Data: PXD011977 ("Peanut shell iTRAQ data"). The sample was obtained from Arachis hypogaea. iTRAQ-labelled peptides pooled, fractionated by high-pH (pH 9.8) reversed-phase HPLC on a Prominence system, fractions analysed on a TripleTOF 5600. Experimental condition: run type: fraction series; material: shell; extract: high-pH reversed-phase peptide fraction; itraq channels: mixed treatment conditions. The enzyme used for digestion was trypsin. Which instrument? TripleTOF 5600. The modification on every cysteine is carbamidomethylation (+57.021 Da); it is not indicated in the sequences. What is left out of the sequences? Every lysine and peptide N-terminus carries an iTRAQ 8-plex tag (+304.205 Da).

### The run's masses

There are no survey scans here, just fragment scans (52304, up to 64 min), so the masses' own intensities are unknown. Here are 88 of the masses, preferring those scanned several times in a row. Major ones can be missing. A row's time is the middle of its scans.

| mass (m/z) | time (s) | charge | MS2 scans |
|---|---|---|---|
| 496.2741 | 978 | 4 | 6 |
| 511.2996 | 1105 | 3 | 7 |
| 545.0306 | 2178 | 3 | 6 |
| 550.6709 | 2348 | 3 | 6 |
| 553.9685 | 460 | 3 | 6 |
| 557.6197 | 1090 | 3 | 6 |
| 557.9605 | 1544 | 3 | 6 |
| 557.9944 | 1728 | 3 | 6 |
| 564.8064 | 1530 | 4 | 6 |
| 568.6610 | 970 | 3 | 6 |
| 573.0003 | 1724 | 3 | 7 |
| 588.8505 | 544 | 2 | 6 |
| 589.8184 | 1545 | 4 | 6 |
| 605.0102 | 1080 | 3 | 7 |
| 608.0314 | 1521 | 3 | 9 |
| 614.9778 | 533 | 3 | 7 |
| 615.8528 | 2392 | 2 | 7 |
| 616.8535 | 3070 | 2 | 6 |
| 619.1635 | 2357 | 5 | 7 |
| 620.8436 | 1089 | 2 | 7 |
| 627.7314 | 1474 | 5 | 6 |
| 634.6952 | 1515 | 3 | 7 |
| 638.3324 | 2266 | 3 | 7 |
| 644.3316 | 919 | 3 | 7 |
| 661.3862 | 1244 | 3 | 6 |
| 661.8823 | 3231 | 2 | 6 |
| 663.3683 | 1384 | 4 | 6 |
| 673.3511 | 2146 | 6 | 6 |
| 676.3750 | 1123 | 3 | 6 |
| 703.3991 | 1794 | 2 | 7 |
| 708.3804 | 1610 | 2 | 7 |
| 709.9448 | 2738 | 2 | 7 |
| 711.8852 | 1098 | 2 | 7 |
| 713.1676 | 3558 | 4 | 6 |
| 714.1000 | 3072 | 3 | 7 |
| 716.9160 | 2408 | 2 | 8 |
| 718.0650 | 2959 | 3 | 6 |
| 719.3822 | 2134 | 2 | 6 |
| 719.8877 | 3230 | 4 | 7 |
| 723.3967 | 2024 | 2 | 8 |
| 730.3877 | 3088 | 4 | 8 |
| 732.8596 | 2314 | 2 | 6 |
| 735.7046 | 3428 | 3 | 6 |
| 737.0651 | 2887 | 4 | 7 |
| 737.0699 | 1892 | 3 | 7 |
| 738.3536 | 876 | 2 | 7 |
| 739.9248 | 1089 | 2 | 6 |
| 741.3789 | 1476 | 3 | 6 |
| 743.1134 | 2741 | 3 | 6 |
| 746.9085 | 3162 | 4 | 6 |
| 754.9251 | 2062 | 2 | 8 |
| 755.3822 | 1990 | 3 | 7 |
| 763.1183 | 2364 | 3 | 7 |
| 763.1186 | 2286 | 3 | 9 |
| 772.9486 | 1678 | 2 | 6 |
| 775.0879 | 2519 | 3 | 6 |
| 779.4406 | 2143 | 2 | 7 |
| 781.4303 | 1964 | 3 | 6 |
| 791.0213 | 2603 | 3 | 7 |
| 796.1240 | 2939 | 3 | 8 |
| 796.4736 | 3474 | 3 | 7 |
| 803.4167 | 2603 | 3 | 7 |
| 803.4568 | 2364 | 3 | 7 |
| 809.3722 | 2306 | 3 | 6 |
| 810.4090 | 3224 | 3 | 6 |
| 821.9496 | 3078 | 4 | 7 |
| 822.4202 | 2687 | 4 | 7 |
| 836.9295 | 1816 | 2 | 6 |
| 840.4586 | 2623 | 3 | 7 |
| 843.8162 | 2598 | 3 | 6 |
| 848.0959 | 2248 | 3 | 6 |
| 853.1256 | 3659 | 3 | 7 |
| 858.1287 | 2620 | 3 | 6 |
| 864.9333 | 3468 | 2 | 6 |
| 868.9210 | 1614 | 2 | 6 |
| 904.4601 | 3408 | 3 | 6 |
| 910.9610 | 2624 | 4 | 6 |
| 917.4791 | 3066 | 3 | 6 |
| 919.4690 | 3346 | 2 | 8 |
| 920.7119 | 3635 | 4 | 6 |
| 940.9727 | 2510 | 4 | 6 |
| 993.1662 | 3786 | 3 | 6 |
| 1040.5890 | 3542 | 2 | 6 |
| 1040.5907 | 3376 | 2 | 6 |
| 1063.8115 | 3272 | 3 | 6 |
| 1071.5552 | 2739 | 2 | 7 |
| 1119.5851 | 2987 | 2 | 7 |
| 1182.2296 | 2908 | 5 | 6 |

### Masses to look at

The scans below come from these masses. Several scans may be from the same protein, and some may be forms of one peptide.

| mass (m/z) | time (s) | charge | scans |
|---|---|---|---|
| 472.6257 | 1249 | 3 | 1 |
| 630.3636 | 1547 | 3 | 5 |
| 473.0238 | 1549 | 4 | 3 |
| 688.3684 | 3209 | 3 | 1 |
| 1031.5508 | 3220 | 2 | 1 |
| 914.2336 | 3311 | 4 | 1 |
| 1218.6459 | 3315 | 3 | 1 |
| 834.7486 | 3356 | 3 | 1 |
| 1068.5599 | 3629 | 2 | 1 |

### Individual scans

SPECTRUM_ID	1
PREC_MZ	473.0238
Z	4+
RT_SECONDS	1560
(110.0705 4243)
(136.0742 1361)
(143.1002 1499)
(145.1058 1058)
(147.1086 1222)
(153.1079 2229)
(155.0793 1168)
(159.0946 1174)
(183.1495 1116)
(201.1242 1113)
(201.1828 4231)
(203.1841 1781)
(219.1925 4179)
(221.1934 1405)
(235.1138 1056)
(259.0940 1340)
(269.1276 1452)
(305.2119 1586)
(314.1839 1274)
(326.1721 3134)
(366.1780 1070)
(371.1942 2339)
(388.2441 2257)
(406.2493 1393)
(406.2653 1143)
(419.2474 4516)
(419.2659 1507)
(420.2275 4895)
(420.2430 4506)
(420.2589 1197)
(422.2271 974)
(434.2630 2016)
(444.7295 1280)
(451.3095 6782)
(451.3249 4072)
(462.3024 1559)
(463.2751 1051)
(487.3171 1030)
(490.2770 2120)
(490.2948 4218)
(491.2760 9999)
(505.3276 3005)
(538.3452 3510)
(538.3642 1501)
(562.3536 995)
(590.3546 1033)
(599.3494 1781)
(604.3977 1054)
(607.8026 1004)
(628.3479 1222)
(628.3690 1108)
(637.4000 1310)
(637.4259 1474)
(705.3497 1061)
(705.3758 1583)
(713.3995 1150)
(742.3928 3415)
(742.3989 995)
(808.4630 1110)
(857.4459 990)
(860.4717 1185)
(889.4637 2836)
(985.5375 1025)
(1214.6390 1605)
Fragment assignments: b2 = 491.2760, b1 = 420.2430, y1 = 451.3249, y2 = 538.3452, b4 = 705.3758, y3 = 637.4259, a2 = 463.2751, b3 = 590.3546, a3 = 562.3536
Assignment: DAVDTSFVLVSK
Posterior probability: 99%
Protein: Carbohydrate kinase PfkB domain-containing protein (Ahy_A06g027821, A0A445CPX0)

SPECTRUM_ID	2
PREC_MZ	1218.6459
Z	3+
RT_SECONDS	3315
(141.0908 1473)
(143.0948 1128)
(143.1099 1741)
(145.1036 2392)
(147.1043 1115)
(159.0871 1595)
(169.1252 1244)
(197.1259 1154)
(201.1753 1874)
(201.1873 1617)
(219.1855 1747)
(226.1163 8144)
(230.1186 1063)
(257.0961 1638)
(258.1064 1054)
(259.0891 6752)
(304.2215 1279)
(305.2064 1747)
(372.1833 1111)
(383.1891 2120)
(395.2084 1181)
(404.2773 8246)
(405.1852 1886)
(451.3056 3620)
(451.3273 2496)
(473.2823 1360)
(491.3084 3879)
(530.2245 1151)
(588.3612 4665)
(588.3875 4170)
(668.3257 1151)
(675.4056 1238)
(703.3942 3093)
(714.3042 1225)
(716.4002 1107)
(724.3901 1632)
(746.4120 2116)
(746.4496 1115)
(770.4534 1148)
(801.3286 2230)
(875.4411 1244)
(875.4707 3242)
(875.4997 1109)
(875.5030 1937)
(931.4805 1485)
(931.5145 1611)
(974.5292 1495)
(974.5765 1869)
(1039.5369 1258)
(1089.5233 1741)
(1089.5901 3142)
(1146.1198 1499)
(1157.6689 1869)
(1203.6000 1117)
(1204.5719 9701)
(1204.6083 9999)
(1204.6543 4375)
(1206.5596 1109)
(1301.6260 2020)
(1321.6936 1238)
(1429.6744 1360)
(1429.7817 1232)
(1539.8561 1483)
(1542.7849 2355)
Fragment assignments: b9 = 1204.6083, b1 = 404.2773, b3 = 588.3612, y2 = 588.3875, b2 = 491.3084, y1 = 451.3056, b6 = 875.4707, b8 = 1089.5901, y3 = 703.3942, b12 = 1542.7849, internal PVAD = 383.1891, b10 = 1301.6260, y7 = 1157.6689, y5 = 931.5145, b7 = 974.5292, y11 = 1539.8561, b11 = 1429.6744, b4 = 675.4056, b5 = 746.4496
Assignment: VSPSAEVDDPQLVAWSEPVADLLDLDHK
Posterior probability: 99%
Protein: Selenoprotein O (Ahy_B09g099457, A0A444XUR1)

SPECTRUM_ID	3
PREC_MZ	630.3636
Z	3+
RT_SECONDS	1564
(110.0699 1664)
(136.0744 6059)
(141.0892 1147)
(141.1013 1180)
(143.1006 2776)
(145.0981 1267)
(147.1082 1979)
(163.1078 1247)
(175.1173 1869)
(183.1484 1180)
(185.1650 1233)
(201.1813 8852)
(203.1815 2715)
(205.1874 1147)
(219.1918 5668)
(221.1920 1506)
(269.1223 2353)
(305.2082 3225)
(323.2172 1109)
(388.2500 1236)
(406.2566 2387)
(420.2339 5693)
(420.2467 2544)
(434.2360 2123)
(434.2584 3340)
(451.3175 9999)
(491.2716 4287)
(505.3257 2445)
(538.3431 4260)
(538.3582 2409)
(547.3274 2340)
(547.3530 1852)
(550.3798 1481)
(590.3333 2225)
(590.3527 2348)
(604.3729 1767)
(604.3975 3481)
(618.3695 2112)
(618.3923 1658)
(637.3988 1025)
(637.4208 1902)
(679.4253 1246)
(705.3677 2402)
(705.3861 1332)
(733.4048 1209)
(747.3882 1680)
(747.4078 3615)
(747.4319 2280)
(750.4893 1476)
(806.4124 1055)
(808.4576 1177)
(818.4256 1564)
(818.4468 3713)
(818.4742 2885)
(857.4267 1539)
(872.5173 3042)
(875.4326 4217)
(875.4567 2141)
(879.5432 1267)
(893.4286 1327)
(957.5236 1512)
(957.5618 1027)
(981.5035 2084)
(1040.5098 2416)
Same neutral mass as scan 1, at another charge and at about the same time. Shared peaks include scan 1's b1, b2, b3, b4, y1, y2 and y3.
Fragment assignments: y1 = 451.3175, b1 = 420.2339, b2 = 491.2716, y2 = 538.3431, b6-18 = 875.4326, cleaved tag = 305.2082, b7 = 1040.5098, b4 = 705.3677, b3 = 590.3527, y3 = 637.4208, y4 = 750.4893, b6 = 893.4286, b5 = 806.4124
Assignment: DAVDTSFVLVSK
Posterior probability: 99%
Protein: Carbohydrate kinase PfkB domain-containing protein (Ahy_A06g027821, A0A445CPX0)
Further peaks fit a co-eluting peptide: EIAEAYLGSTVK/3 at m/z 630.36, with y2 = 550.3798, b3 = 618.3695, b4 = 747.4078, b5 = 818.4468, b6 = 981.5035

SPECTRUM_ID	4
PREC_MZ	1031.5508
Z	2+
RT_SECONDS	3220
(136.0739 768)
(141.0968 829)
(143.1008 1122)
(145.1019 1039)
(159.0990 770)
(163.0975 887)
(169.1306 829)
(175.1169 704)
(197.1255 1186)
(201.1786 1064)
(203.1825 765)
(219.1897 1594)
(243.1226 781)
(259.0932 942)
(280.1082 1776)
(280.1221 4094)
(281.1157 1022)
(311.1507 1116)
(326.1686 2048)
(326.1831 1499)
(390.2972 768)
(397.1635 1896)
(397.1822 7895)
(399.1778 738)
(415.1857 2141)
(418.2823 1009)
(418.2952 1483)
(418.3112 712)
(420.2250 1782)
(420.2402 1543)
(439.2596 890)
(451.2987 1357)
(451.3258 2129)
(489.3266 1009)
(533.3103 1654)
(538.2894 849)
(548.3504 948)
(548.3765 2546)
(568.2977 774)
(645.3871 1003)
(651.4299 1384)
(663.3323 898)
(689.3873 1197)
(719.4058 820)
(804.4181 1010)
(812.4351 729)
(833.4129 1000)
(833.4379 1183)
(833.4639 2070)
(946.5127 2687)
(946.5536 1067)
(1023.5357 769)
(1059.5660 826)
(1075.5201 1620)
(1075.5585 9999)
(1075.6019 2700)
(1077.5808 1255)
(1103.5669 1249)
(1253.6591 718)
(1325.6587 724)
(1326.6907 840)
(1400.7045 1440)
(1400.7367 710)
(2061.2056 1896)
Fragment assignments: b1 = 418.2952, y10 = 1103.5669, y6 = 689.3873, y7 = 804.4181, b2 = 489.3266, a1 = 390.2972, y1 = 175.1169
Assignment: IAQLNDAIDDVSSQLR
Posterior probability: 90%
Protein: Localized to the inner membrane of the chloroplast (Ahy_A07g034901, A0A445CD23)

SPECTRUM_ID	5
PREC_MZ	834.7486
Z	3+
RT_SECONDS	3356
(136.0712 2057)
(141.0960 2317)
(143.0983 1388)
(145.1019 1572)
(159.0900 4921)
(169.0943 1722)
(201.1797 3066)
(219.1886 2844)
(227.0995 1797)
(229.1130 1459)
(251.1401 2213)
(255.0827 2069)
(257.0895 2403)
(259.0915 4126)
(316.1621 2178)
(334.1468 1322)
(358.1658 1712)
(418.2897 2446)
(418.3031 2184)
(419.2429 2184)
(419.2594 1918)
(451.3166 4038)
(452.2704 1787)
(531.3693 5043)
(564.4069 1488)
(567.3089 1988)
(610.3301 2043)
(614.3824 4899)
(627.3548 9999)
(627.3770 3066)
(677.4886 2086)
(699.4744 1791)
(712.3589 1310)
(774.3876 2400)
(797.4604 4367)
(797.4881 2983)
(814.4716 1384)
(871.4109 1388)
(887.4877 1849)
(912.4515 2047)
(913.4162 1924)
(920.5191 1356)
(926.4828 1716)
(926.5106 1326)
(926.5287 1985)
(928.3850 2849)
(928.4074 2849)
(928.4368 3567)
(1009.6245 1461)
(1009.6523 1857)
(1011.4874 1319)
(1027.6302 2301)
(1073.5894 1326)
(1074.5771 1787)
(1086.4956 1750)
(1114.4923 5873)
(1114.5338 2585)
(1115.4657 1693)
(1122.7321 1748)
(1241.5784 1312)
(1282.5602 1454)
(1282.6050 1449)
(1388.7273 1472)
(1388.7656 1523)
Fragment assignments: y6 = 627.3548, b7 = 1114.4923, immonium W = 159.0900, y8 = 797.4604, b6 = 928.4074, y6-17 = 610.3301, b2 = 567.3089, a7 = 1086.4956, y13 = 1388.7273, b9 = 1282.6050, y9 = 926.5106, y10 = 1073.5894
Assignment: FDSGCGWPAFFEGLPGAINR
Posterior probability: 90%
Protein: Peptide-methionine (R)-S-oxide reductase (Ahy_B04g069325, A0A444ZCB8)

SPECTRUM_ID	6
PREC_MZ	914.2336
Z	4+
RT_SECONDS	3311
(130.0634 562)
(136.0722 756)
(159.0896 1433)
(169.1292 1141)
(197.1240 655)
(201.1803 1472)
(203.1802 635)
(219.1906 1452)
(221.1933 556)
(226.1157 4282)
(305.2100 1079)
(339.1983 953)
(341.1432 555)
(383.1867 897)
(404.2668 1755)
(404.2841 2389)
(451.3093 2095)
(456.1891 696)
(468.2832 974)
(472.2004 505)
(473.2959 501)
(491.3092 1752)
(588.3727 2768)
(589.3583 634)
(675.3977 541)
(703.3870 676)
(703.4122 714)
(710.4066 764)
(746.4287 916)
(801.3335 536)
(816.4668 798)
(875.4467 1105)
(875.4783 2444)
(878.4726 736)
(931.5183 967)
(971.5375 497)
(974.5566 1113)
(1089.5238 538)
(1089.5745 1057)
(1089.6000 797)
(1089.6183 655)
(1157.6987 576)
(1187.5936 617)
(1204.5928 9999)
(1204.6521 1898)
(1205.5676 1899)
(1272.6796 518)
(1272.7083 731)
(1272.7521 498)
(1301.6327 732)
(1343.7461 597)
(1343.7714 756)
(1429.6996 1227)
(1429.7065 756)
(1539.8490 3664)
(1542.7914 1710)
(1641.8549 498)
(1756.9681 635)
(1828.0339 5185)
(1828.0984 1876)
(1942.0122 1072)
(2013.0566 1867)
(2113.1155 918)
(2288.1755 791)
The same neutral mass as scan 2, in a different charge state and at about the same time. Recurring here: scan 2's b6, b8, b9, b10, b12, y1, y5 and y11.
Fragment assignments: b9 = 1204.5928, y11 = 1539.8490, b3 = 588.3727, b6 = 875.4783, b1 = 404.2841, y1 = 451.3093, y15 = 2013.0566, b2 = 491.3092, b12 = 1542.7914, immonium W = 159.0896, b7 = 974.5566, cleaved tag = 305.2100, y14 = 1942.0122, b8 = 1089.5745, y5 = 931.5183, b5 = 746.4287, b11 = 1429.7065, y13^2 = 878.4726, b10 = 1301.6327, y8 = 1272.7083, y3 = 703.4122, y9 = 1343.7461, y7 = 1157.6987, internal DPQ = 341.1432, b4 = 675.3977, b2-18 = 473.2959, b13 = 1641.8549
Assignment: VSPSAEVDDPQLVAWSEPVADLLDLDHK
Posterior probability: 99%
Protein: Selenoprotein O (Ahy_B09g099457, A0A444XUR1)

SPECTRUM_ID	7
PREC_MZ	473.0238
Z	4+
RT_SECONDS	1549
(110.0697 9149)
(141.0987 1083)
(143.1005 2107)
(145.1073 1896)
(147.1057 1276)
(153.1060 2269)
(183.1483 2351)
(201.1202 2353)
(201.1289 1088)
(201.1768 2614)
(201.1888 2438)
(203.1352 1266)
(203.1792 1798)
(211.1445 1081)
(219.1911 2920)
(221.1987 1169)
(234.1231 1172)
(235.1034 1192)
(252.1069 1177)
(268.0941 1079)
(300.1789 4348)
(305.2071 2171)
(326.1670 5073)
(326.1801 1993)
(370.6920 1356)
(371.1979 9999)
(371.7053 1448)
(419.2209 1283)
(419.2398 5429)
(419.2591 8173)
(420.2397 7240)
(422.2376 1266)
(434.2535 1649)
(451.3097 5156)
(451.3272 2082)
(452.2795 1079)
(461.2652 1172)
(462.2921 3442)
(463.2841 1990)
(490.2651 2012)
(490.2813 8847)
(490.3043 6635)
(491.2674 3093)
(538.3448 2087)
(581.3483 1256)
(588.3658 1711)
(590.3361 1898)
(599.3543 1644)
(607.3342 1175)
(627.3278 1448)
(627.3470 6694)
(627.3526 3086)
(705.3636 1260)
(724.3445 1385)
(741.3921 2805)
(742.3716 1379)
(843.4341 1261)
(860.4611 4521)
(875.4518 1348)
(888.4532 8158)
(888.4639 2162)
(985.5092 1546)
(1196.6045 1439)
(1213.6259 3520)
Same precursor as scan 1 and at about the same time. Recurring here: scan 1's b1, b2, b4 and y2.
Fragment assignments: b1 = 420.2397, y6-17^2 = 490.3043, y1 = 451.3097, b2 = 491.2674, cleaved tag = 305.2071, y2 = 538.3448, a2 = 463.2841, b3 = 590.3361, b6-18 = 875.4518, b4 = 705.3636
Assignment: DAVDTSFVLVSK
Posterior probability: 99%
Protein: Carbohydrate kinase PfkB domain-containing protein (Ahy_A06g027821, A0A445CPX0)

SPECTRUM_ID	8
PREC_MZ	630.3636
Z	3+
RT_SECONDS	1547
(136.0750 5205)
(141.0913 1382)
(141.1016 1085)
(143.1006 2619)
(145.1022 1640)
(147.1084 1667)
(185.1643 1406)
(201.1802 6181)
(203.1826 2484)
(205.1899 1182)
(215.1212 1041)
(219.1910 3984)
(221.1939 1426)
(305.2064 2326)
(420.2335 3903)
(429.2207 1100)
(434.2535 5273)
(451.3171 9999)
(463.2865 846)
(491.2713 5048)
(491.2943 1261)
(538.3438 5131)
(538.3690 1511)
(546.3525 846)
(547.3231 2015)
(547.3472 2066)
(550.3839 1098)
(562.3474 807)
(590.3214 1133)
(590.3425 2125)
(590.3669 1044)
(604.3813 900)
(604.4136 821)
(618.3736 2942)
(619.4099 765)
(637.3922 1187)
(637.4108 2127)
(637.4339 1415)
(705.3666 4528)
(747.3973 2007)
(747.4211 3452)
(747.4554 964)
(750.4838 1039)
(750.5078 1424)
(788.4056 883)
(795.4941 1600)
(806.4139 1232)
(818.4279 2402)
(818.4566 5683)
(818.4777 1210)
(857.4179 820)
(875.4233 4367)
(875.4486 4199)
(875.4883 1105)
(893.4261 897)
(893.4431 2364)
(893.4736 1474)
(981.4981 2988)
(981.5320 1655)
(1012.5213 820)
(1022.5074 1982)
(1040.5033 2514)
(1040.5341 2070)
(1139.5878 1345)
Same precursor as scan 3 and at about the same time. Shared peaks include scan 3's b2, b3, b4, b5, b6, y1, y2 and y3.
Fragment assignments: y1 = 451.3171, y2 = 538.3438, b2 = 491.2713, b4 = 705.3666, b6-18 = 875.4486, b1 = 420.2335, b6 = 893.4431, y3 = 637.4108, b3 = 590.3425, b7 = 1040.5341, b7-18 = 1022.5074, y4 = 750.5078, b8 = 1139.5878, b5 = 806.4139, b5-18 = 788.4056, a2 = 463.2865, a7 = 1012.5213, a3 = 562.3474, y3-18 = 619.4099
Assignment: DAVDTSFVLVSK
Posterior probability: 99%
Protein: Carbohydrate kinase PfkB domain-containing protein (Ahy_A06g027821, A0A445CPX0)

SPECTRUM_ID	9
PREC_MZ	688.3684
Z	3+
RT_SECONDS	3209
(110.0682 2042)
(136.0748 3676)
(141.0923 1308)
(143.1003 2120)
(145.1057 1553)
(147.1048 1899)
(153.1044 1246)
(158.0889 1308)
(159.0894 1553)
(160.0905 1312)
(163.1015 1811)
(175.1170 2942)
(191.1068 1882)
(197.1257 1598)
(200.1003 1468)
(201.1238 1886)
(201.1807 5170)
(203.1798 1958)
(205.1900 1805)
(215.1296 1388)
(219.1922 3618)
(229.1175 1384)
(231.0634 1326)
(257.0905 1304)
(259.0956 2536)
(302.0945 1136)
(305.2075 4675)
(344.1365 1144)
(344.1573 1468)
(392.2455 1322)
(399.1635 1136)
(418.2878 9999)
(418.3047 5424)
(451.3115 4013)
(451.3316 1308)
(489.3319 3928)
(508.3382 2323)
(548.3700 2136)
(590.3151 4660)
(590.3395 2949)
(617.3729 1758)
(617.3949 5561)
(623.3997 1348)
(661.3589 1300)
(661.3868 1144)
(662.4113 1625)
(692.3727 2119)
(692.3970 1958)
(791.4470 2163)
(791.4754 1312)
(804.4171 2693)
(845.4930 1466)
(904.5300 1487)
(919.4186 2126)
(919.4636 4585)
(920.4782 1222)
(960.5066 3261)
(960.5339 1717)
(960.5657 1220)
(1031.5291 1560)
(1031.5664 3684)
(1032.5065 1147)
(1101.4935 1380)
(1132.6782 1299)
Relative to scan 4, the neutral mass is about 1.00 Da heavier. Recurring here: that scan's b1, b2, y1 and y7.
Fragment assignments: b3 = 617.3949, b1 = 418.3047, y5 = 590.3151, y8 = 919.4636, b2 = 489.3319, b7 = 1031.5664, y1 = 175.1170, y7 = 804.4171, b6 = 960.5339, b5 = 845.4930
Assignment: IAQLN[Deamidated]DAIDDVSSQLR
Posterior probability: 98%
Protein: Localized to the inner membrane of the chloroplast (Ahy_A07g034901, A0A445CD23)

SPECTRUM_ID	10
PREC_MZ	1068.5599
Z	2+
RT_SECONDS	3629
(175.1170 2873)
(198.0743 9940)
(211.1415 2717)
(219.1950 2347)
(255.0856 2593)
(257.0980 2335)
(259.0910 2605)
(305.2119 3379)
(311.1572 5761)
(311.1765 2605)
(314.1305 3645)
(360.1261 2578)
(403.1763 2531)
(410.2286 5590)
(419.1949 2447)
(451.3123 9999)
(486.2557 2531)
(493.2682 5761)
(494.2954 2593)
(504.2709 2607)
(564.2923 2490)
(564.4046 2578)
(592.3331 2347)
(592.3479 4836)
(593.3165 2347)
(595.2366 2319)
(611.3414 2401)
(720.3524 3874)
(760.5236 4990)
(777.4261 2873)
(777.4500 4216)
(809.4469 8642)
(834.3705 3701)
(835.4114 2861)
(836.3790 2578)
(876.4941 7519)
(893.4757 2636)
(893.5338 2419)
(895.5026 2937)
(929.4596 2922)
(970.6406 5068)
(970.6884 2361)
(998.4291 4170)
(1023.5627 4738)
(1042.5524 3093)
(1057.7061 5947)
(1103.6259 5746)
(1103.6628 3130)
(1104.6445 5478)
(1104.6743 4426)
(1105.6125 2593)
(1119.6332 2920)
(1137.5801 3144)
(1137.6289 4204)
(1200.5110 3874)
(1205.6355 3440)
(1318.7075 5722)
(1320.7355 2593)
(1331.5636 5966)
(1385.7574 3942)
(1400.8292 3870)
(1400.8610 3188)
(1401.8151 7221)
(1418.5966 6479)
Fragment assignments: none
Assignment: not identified

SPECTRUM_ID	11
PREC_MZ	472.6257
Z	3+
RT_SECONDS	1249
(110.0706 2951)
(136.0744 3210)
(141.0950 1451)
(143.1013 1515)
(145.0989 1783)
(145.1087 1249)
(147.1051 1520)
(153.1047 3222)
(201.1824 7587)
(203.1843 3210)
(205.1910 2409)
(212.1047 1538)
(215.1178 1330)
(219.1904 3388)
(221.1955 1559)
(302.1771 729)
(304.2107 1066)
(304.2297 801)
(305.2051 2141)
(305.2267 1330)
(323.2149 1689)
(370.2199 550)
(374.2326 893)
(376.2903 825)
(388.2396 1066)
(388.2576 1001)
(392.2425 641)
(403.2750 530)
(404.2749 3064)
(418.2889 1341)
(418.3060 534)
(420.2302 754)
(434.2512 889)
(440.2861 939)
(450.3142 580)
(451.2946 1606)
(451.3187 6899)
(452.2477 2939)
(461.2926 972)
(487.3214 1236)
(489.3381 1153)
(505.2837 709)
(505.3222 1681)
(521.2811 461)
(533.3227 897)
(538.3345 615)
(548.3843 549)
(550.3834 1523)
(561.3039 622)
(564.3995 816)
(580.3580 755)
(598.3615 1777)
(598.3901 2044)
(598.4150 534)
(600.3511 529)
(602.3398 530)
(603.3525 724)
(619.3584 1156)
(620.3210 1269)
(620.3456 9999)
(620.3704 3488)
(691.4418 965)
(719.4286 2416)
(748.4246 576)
Fragment assignments: b3 = 620.3456, y1 = 451.3187, b1 = 404.2749, b4 = 719.4286, y2 = 598.3901, b2 = 505.3222, b2-18 = 487.3214, a1 = 376.2903, b3-18 = 602.3398
Assignment: VTDVVFK
Posterior probability: 90%
Protein: ATP synthase subunit d, mitochondrial (Ahy_A09g041504, A0A444XT34)

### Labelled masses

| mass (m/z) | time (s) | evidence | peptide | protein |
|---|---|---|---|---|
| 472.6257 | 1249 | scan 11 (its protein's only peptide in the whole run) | VTDVVFK | ATP synthase subunit d, mitochondrial (A0A444XT34) (rests on one peptide) |
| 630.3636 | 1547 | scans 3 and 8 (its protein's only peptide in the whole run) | DAVDTSFVLVSK | Carbohydrate kinase PfkB domain-containing protein (A0A445CPX0) (rests on one peptide) |
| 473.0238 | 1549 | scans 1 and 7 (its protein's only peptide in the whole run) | DAVDTSFVLVSK | Carbohydrate kinase PfkB domain-containing protein (A0A445CPX0) (rests on one peptide) |
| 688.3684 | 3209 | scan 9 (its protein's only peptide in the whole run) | IAQLN[Deamidated]DAIDDVSSQLR | Localized to the inner membrane of the chloroplast (A0A445CD23) (rests on one peptide) |
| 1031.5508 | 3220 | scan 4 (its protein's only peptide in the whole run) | IAQLNDAIDDVSSQLR | Localized to the inner membrane of the chloroplast (A0A445CD23) (rests on one peptide) |
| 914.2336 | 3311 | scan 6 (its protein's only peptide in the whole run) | VSPSAEVDDPQLVAWSEPVADLLDLDHK | Selenoprotein O (A0A444XUR1) (rests on one peptide) |
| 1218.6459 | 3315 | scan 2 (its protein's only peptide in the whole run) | VSPSAEVDDPQLVAWSEPVADLLDLDHK | Selenoprotein O (A0A444XUR1) (rests on one peptide) |
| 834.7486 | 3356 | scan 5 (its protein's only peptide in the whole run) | FDSGCGWPAFFEGLPGAINR | Peptide-methionine (R)-S-oxide reductase (A0A444ZCB8) (rests on one peptide) |
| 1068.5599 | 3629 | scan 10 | no label | - |